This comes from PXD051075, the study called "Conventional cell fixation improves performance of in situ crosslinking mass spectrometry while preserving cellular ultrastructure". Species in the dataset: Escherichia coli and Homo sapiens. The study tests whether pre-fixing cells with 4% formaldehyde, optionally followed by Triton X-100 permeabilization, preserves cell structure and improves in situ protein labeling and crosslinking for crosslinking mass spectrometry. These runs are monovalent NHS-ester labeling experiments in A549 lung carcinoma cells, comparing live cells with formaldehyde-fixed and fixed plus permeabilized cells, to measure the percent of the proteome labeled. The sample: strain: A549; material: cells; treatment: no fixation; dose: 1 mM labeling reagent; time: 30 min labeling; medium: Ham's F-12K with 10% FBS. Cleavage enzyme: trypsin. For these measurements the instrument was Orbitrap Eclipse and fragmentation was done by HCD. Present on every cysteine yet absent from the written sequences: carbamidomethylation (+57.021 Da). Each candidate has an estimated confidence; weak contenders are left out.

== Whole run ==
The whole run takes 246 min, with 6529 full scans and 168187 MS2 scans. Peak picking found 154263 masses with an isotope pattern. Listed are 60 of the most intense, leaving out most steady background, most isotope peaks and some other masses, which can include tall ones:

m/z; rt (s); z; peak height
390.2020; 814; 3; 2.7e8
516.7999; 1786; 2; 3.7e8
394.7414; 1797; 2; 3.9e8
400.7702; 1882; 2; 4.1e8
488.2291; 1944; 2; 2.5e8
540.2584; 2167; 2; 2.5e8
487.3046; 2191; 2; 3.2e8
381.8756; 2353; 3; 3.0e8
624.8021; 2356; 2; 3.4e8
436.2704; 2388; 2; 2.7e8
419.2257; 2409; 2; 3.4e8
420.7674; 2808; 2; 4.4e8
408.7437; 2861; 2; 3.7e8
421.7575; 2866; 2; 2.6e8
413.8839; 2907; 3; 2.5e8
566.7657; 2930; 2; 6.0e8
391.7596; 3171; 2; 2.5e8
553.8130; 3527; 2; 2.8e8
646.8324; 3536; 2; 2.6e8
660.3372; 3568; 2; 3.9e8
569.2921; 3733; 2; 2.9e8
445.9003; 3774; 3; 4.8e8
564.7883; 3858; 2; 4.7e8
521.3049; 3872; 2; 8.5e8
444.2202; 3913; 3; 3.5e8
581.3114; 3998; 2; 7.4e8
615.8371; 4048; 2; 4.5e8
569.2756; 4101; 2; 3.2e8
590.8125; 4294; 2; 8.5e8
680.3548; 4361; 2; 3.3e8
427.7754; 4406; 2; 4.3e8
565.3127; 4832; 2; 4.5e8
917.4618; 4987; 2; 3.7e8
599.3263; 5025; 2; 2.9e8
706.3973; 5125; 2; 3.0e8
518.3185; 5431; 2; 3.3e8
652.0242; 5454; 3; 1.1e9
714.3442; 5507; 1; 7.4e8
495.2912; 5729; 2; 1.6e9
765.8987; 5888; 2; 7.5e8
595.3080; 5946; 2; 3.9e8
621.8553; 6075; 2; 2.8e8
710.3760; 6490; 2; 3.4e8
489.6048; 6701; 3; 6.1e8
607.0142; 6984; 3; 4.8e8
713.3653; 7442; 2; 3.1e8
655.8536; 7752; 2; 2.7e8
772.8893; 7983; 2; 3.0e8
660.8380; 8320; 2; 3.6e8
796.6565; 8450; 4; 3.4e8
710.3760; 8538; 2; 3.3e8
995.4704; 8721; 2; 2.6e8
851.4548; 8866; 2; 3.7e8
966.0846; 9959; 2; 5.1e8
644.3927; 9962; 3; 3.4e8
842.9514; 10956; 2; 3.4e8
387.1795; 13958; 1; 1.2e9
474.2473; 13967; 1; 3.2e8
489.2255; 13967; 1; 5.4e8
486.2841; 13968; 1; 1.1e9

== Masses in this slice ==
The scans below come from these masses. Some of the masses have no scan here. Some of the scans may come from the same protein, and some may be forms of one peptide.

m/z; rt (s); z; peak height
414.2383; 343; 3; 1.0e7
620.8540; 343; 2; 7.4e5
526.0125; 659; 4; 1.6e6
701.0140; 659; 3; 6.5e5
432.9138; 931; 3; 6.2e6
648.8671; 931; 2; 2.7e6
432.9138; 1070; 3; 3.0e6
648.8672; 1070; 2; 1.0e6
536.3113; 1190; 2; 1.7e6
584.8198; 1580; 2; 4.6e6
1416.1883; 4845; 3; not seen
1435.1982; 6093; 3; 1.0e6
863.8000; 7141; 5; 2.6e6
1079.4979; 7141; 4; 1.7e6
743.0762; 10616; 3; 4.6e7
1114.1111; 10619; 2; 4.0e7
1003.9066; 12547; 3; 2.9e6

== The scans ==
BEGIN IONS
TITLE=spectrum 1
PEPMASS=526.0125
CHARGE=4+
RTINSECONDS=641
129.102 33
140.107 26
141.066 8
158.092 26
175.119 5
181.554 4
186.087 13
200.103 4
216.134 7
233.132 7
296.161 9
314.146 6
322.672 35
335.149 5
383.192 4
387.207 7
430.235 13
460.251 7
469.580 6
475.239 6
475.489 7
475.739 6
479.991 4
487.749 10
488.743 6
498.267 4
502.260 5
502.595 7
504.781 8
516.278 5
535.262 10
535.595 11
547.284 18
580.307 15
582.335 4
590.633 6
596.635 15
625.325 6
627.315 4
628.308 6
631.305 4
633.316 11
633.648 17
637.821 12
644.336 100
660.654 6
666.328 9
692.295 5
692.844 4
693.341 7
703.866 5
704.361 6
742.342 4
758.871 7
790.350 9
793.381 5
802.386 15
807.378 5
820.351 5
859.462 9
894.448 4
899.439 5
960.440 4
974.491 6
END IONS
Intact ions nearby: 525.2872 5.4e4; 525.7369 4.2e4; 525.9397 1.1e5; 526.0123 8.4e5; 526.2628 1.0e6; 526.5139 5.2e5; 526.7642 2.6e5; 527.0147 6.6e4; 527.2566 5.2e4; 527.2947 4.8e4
First choice: NAQK[+56.0262]SNQN[+0.9840]GKDSKPSSTPR [probable]
Assigned peaks:
158.09: a2
175.12: y1
186.09: b2
200.10: internal AQ
216.13: internal SK
314.15: b3
322.67: y6^2+
387.21: y11^3+
430.24: y8^2+
460.25: y4
487.75: y9^2+
498.27: b4
535.26: y15^3+
535.60: y15^3+ iso1
547.28: y5
580.31: y11^2+
596.64: y16^3+
627.32: y6-NH3
637.82: y12^2+
644.34: y6
692.84: y13-H2O^2+
693.34: y13-NH3^2+
758.87: y14^2+
793.38: y15-H2O^2+
802.39: y15^2+
859.46: y8
894.45: y16^2+
974.49: y9

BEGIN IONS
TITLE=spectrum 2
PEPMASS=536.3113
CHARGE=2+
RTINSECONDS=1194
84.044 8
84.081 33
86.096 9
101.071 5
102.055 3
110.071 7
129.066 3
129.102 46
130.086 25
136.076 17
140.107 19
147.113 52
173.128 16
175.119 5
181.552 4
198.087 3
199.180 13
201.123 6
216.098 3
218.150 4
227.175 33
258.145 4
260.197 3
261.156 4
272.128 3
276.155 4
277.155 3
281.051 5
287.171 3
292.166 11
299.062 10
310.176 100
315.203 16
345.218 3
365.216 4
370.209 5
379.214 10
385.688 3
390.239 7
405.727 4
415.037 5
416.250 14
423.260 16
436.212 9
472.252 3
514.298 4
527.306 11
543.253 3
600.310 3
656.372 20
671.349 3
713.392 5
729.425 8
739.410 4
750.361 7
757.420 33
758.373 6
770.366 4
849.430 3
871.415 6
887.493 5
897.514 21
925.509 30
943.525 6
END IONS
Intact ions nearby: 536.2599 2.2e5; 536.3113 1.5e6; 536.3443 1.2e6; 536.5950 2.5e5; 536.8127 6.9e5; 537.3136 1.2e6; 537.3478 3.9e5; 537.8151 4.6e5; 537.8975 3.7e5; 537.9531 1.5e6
First choice: K[+56.0262]SIRDTPAK [probable]
Assigned peaks:
84.08: K-NH3 immonium
86.10: L/I immonium
129.10: y1-H2O
130.09: y1-NH3
147.11: y1
201.12: y2-NH3
218.15: y2
315.20: y3
370.21: b6-H2O^2+
379.21: b6^2+
416.25: y4
472.25: internal SIRD
527.31: precursor-H2O^2+
656.37: b5
729.43: a6
739.41: b6-H2O
757.42: b6
887.49: y8
897.51: a8
925.51: b8

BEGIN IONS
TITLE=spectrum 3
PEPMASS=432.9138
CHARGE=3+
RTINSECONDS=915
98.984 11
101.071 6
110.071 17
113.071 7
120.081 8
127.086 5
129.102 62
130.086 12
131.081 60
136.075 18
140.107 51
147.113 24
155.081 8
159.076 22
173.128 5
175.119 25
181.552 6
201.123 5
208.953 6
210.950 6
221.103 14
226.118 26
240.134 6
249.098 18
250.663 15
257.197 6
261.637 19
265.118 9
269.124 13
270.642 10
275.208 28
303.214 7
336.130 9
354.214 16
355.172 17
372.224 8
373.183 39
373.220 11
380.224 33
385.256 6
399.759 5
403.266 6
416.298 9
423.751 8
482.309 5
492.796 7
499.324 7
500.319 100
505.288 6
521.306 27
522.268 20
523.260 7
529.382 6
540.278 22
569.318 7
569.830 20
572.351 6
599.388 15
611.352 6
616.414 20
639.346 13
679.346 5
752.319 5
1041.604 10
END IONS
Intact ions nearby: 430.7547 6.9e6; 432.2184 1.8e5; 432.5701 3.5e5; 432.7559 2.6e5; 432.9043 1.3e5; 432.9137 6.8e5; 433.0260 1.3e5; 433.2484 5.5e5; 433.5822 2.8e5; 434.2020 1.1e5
First choice: SAPGGGSK[+56.0262]VPQKK [probable]
Assigned peaks:
101.07: Q immonium
129.10: y1-H2O
130.09: y1-NH3
131.08: a2
147.11: y1
159.08: b2
226.12: internal APG
250.66: y4^2+
257.20: y2-H2O
269.12: internal PGGG
275.21: y2
354.21: internal PQK
380.22: y11^3+
385.26: y3-H2O
403.27: y3
482.31: y4-H2O
492.80: y9^2+
500.32: y4
521.31: y10^2+
540.28: internal PGGGSK[+56.0262]
569.83: y11^2+
599.39: y5
1041.60: y10

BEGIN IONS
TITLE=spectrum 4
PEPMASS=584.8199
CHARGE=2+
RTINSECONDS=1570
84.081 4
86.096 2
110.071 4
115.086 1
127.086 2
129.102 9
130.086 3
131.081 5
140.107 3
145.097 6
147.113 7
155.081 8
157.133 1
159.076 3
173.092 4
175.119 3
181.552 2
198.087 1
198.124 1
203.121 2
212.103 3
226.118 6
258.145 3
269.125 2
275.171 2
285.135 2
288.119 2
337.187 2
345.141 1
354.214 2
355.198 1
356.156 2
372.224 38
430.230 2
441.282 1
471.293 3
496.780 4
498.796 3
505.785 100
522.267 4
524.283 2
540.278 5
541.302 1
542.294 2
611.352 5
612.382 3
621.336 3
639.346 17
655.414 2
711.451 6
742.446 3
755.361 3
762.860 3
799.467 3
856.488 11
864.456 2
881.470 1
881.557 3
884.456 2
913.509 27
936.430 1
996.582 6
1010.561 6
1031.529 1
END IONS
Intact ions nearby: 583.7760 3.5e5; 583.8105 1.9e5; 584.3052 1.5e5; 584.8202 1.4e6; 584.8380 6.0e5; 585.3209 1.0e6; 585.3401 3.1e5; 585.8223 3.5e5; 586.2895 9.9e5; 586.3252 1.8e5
Relative to scan 3, the neutral mass is about 128.09 Da lighter. Recurring here: that scan's b2 and y1. Shifted by that mass, divided by the ion's charge: scan 3's y3 to 275.17 (y2 here), y4 to 372.22 (y3 here), y5 to 471.29 (y4 here), y10 to 913.51 (y9 here), y11^2+ to 505.79 (y10^2+ here).
First choice: SAPGGGSK[+56.0262]VPQK [probable]
Assigned peaks:
84.08: K-NH3 immonium
127.09: internal PG-CO
129.10: y1-H2O
130.09: y1-NH3
131.08: a2
147.11: y1
155.08: internal PG
159.08: b2
198.12: internal PQ-CO
212.10: internal PGG
226.12: internal PQ
258.15: y2-NH3
269.13: internal PGGG
275.17: y2
354.21: y3-H2O
355.20: y3-NH3
356.16: internal PGGGS
372.22: y3
471.29: y4
496.78: y10-H2O^2+
505.79: y10^2+
540.28: internal PGGGSK[+56.0262]
541.30: y11^2+
655.41: y5
742.45: y6
799.47: y7
856.49: y8
913.51: y9
1010.56: y10

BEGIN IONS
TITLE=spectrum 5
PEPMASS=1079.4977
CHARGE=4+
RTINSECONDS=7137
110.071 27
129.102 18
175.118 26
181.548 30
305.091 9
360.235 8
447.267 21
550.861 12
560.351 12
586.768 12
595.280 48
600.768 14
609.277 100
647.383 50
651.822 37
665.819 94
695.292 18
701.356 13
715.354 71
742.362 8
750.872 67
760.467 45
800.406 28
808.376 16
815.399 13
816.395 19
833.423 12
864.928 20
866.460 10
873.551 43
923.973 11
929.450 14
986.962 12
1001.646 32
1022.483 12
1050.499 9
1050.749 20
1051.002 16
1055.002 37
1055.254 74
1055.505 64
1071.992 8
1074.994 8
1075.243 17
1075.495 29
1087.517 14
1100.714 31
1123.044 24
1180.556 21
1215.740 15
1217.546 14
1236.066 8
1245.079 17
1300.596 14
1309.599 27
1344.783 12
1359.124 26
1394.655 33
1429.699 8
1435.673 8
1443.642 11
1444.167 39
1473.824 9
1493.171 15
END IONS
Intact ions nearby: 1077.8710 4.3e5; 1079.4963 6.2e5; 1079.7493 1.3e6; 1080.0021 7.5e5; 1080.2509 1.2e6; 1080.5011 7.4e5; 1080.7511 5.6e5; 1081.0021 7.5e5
First choice: CGSGPVHISGQHLVAVEEDAES[+79.9663]EDEEEEDVKLLSISGKR [probable]
Assigned peaks:
110.07: H immonium
175.12: y1
305.09: b3
360.24: y3
447.27: y4
550.86: y10^2+
560.35: y5
600.77: b12-NH3^2+
609.28: b12^2+
647.38: y6
665.82: b13^2+
695.29: b7
715.35: b14^2+
742.36: b15-NH3^2+
750.87: b15^2+
760.47: y7
800.41: b16^2+
808.38: b8
864.93: b17^2+
866.46: y15^2+
873.55: y8
923.97: y16^2+
929.45: b18^2+
986.96: b19^2+
1001.65: y9
1022.48: b20^2+
1055.00: precursor-H3PO4^4+
1055.25: precursor-H3PO4^4+ iso1
1055.51: precursor-H3PO4^4+ iso2
1071.99: y18^2+
1074.99: precursor-H2O^4+
1075.24: precursor-NH3^4+
1075.50: precursor-NH3^4+ iso1
1087.52: y19-H3PO4^2+
1100.71: y10
1123.04: y20-H3PO4^2+
1180.56: y21-H3PO4^2+
1215.74: y11
1217.55: b12
1245.08: y22-H3PO4^2+
1309.60: y23-H3PO4^2+
1344.78: y12
1359.12: y24-H3PO4^2+
1394.66: y25-H3PO4^2+
1429.70: b14
1443.64: y25^2+
1473.82: y13
1493.17: y26^2+

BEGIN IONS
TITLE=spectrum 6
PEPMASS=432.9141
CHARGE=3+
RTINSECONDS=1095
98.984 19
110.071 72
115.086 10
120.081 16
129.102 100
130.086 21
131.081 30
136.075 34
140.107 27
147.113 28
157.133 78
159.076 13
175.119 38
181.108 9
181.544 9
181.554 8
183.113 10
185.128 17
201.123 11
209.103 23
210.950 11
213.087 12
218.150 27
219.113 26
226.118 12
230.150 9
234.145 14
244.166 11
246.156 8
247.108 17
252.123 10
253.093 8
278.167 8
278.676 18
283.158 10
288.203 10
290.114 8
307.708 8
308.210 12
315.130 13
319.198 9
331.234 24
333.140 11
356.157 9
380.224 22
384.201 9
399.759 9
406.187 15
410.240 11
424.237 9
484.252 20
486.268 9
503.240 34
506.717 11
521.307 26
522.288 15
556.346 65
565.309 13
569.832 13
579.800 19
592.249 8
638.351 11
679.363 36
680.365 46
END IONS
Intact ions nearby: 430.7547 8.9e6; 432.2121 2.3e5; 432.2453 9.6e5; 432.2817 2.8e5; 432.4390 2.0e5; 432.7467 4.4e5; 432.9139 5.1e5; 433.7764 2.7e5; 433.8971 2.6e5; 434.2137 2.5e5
Same precursor as scan 3, but 3 min later. A modification may sit on another residue here, which would move the fragments between the two sites. Recurring here: that scan's b2, y1, y10^2+, y11^2+ and y11^3+.
First choice: SAPGGGSKVPQK[+56.0262]K [probable]
Assigned peaks:
129.10: y1-H2O
130.09: y1-NH3
131.08: a2
147.11: y1
159.08: b2
230.15: y3^2+
278.68: y4^2+
331.23: y2
380.22: y11^3+
521.31: y10^2+
556.35: y4
569.83: y11^2+

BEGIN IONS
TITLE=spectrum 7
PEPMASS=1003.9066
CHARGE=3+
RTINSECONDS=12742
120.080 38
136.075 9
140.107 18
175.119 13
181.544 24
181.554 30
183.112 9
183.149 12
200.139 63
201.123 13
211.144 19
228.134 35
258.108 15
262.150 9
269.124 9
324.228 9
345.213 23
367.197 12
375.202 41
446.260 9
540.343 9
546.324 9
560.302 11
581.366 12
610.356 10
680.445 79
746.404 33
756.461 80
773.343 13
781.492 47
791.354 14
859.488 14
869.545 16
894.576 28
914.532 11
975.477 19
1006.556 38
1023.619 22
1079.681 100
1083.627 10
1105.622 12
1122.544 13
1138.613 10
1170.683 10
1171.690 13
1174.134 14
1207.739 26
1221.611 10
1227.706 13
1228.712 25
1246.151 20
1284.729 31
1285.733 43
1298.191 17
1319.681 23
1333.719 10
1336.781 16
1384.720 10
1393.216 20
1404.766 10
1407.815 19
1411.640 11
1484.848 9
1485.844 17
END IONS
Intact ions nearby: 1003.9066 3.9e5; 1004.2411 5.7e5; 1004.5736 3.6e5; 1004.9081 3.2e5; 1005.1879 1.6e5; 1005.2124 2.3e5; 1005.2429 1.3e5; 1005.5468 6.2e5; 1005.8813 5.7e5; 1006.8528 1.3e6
First choice: VTLATLK[+56.0262]MSVQPTVSLGGFEITPPVVLR [possible]
Assigned peaks:
120.08: F immonium
175.12: y1
183.11: b2-H2O
201.12: b2
228.13: internal LGG
375.20: internal LGGF
581.37: b6-H2O
680.45: y6
781.49: y7
894.58: y8
914.53: b8
1023.62: y9
1170.68: y10
1171.69: y10 iso1
1227.71: y11
1284.73: y12
1285.73: y12 iso1
1484.85: y14
1485.84: y14 iso1

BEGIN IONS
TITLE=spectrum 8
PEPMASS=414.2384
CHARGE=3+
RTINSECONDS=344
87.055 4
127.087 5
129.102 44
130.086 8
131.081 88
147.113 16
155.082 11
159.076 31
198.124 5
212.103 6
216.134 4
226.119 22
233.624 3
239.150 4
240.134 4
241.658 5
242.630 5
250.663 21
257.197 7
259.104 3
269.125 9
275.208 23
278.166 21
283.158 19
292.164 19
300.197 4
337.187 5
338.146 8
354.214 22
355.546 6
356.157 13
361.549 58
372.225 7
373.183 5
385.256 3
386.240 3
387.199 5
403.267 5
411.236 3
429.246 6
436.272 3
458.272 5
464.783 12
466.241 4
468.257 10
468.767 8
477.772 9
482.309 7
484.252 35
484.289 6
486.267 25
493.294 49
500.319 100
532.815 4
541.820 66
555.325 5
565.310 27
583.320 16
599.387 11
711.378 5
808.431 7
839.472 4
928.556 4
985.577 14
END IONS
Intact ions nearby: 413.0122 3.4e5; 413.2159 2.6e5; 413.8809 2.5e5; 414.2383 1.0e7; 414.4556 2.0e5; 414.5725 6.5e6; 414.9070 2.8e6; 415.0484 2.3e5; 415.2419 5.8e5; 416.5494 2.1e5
Compared with scan 3, this peptide measures about 56.03 Da lighter. Recurring here: that scan's b2, y1, y2, y3, y4, y4^2+ and y5. Shifted by that mass, divided by the ion's charge: scan 3's y9^2+ to 464.78, y10 to 985.58, y10^2+ to 493.29, y11^2+ to 541.82, y11^3+ to 361.55.
First choice: SAPGGGSKVPQKK [confident]
Assigned peaks:
127.09: internal PG-CO
129.10: y1-H2O
130.09: y1-NH3
131.08: a2
147.11: y1
155.08: internal PG
159.08: b2
198.12: internal PQ-CO
212.10: internal PGG
216.13: internal SK
226.12: internal PQ
250.66: y4^2+
257.20: y2-H2O
259.10: internal GGGS
269.13: internal PGGG
275.21: y2
300.20: y5^2+
354.21: internal PQK
356.16: internal PGGGS
361.55: y11^3+
372.23: internal GSKV
385.26: y3-H2O
386.24: y3-NH3
403.27: y3
436.27: y8^2+
464.78: y9^2+
482.31: y4-H2O
484.25: internal PGGGSK
484.29: y10-H2O^2+
493.29: y10^2+
500.32: y4
532.82: y11-H2O^2+
541.82: y11^2+
599.39: y5
928.56: y9
985.58: y10

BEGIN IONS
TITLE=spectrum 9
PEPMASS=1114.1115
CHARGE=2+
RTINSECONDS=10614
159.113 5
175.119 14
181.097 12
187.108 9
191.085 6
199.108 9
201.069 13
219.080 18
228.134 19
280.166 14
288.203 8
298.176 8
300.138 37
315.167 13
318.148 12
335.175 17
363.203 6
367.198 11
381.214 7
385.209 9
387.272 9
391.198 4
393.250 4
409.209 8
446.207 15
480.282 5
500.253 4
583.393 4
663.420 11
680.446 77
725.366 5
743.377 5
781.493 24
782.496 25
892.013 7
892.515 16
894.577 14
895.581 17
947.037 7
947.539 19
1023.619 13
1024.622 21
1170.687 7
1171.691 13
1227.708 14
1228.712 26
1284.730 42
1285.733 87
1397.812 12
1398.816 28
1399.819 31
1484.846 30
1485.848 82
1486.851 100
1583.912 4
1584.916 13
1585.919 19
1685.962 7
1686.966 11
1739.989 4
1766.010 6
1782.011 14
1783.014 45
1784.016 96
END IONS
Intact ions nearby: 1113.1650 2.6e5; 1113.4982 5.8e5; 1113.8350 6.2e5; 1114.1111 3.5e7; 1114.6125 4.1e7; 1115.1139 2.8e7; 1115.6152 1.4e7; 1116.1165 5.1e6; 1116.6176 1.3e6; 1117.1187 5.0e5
First choice: MSVQPTVSLGGFEITPPVVLR [confident]
Assigned peaks:
175.12: y1
191.09: a2
201.07: b2-H2O
219.08: b2
228.13: internal LGG
280.17: internal PTV-H2O
288.20: y2
298.18: internal PTV
300.14: b3-H2O
315.17: internal SVQ
318.15: b3
385.21: internal PTVS
387.27: y3
393.25: internal PPVV
446.21: b4
583.39: y5
663.42: y6-NH3
680.45: y6
725.37: b7-H2O
743.38: b7
781.49: y7
894.58: y8
1023.62: y9
1170.69: y10
1227.71: y11
1284.73: y12
1397.81: y13
1484.85: y14
1583.91: y15
1782.01: y17

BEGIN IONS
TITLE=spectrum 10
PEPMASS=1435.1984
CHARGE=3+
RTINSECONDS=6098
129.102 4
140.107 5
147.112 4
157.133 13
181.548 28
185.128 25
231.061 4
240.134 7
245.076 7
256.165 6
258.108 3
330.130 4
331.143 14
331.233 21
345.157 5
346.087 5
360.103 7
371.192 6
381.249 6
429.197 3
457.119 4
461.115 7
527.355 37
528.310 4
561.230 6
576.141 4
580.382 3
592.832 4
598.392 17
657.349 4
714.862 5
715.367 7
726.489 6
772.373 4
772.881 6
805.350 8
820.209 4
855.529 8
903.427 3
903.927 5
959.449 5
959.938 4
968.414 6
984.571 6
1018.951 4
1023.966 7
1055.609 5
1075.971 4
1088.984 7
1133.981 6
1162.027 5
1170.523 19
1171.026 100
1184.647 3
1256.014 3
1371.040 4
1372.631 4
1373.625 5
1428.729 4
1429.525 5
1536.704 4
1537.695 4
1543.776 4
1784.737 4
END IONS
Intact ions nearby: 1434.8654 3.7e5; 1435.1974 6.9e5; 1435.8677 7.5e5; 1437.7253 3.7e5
First choice: LAADEDDDDDDEEDDDEDDDDDDFDDEEAEEKAPVK[+56.0262]K selected as M+1 [possible]
Assigned peaks:
129.10: y1-H2O
147.11: y1
157.13: a2
185.13: b2
256.17: b3
258.11: internal AAD
330.13: internal EEA
331.23: y2
346.09: internal DDD
360.10: internal DED
371.19: b4
381.25: internal PVK[+56.0262]
461.12: internal DDDD
527.36: y4
528.31: y9^2+
592.83: y10^2+
598.39: y5
657.35: y11^2+
714.86: y12^2+
715.37: y12^2+ iso1
726.49: y6
772.37: y13^2+
772.88: y13^2+ iso1
855.53: y7
903.43: y15^2+
903.93: y15^2+ iso1
984.57: y8
1055.61: y9
1075.97: y18^2+
1184.65: y10
1428.73: y12

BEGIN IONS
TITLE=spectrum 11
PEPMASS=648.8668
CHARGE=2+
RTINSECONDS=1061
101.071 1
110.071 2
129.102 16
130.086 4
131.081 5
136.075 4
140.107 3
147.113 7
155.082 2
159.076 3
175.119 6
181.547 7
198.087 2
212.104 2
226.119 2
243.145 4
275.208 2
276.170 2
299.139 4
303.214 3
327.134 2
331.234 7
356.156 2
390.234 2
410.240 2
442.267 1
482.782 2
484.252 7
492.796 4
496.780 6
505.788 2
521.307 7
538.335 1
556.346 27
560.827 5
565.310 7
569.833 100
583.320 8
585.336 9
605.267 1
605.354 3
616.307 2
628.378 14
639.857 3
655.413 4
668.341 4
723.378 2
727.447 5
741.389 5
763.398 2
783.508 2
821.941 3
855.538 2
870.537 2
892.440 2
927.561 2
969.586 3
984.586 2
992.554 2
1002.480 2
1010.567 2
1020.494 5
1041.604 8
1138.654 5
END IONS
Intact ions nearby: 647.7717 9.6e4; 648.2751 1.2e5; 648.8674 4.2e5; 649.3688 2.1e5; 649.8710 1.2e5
The same neutral mass as scan 3, at another charge, but 2 min later. A modification may sit on another residue here, which would move the fragments between the two sites. Recurring here: scan 3's b2, y1, y9^2+, y10, y10^2+ and y11^2+.
First choice: SAPGGGSKVPQK[+56.0262]K [probable]
Assigned peaks:
101.07: Q immonium
129.10: y1-H2O
130.09: y1-NH3
131.08: a2
147.11: y1
155.08: internal PG
159.08: b2
212.10: internal PGG
226.12: internal PQ
331.23: y2
356.16: internal PGGGS
410.24: internal PQK[+56.0262]
442.27: y3-NH3
484.25: internal PGGGSK
492.80: y9^2+
521.31: y10^2+
538.34: y4-H2O
556.35: y4
560.83: y11-H2O^2+
569.83: y11^2+
605.35: y12^2+
639.86: precursor-H2O^2+
655.41: y5
723.38: b9-H2O
741.39: b9
783.51: y6
870.54: y7
927.56: y8
984.59: y9
1041.60: y10
1138.65: y11

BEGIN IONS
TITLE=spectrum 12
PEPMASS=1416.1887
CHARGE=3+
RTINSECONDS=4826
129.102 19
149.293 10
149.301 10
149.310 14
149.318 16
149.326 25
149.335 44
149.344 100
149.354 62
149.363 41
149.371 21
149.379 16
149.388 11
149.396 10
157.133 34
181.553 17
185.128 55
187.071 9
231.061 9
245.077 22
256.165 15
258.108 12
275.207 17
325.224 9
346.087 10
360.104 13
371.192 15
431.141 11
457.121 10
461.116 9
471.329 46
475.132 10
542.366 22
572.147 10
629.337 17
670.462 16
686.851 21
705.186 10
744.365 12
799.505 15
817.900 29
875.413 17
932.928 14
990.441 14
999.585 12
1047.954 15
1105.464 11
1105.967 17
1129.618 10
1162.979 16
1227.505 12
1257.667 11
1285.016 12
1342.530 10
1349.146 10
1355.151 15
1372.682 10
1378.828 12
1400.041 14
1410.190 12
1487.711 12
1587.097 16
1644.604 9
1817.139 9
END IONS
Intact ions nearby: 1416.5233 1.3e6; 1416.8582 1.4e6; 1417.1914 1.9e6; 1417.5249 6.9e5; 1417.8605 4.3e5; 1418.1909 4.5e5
First choice: LAADEDDDDDDEEDDDEDDDDDDFDDEEAEEKAPVKK [confident]
Assigned peaks:
129.10: y1-H2O
157.13: a2
185.13: b2
187.07: internal AD
231.06: internal DD
245.08: internal DE
256.17: b3
258.11: internal AAD
275.21: y2
325.22: internal PVK
346.09: internal DDD
360.10: internal DED
371.19: b4
431.14: internal ADED
461.12: internal DDDD
471.33: y4
475.13: internal DEDD
542.37: y5
629.34: y11^2+
670.46: y6
686.85: y12^2+
744.37: y13^2+
799.51: y7
817.90: y14^2+
875.41: y15^2+
932.93: y16^2+
990.44: y17^2+
999.59: y9
1047.95: y18^2+
1105.46: y19^2+
1105.97: y19^2+ iso1
1162.98: y20^2+
1227.51: y21^2+
1257.67: y11
1285.02: y22^2+
1342.53: y23^2+
1400.04: y24^2+
1410.19: precursor-H2O^3+
1487.71: y13

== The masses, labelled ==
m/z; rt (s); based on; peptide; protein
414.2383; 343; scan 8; SAPGGGSKVPQKK; NPM1
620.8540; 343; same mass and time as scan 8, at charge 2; SAPGGGSKVPQKK; NPM1
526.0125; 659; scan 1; NAQK[+56.0262]SNQN[+0.9840]GKDSKPSSTPR; NPM1
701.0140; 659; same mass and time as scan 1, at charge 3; NAQK[+56.0262]SNQN[+0.9840]GKDSKPSSTPR; NPM1
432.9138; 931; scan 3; SAPGGGSK[+56.0262]VPQKK; NPM1
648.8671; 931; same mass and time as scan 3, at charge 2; SAPGGGSK[+56.0262]VPQKK; NPM1
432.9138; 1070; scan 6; SAPGGGSKVPQK[+56.0262]K; NPM1
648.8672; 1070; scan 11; SAPGGGSKVPQK[+56.0262]K; NPM1
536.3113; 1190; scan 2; K[+56.0262]SIRDTPAK; NPM1
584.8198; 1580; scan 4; SAPGGGSK[+56.0262]VPQK; NPM1
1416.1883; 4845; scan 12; LAADEDDDDDDEEDDDEDDDDDDFDDEEAEEKAPVKK; NPM1
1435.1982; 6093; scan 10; LAADEDDDDDDEEDDDEDDDDDDFDDEEAEEKAPVK[+56.0262]K selected as M+1 (only a guess); NPM1, if the peptide is right
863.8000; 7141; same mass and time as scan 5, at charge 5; CGSGPVHISGQHLVAVEEDAES[+79.9663]EDEEEEDVKLLSISGKR; NPM1
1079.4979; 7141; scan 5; CGSGPVHISGQHLVAVEEDAES[+79.9663]EDEEEEDVKLLSISGKR; NPM1
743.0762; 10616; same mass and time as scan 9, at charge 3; MSVQPTVSLGGFEITPPVVLR; NPM1
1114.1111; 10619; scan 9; MSVQPTVSLGGFEITPPVVLR; NPM1
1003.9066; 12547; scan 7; VTLATLK[+56.0262]MSVQPTVSLGGFEITPPVVLR (only a guess); NPM1, if the peptide is right

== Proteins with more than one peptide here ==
- Scans 1, 2, 3, 4, 5, 6, 8, 9, 11 and 12: 7 peptides of Nucleophosmin (NPM1, P06748). These scans cover residues 81-101, 104-155 and 158-221 of its 294 residues. Scans 7 and 10 may belong here too.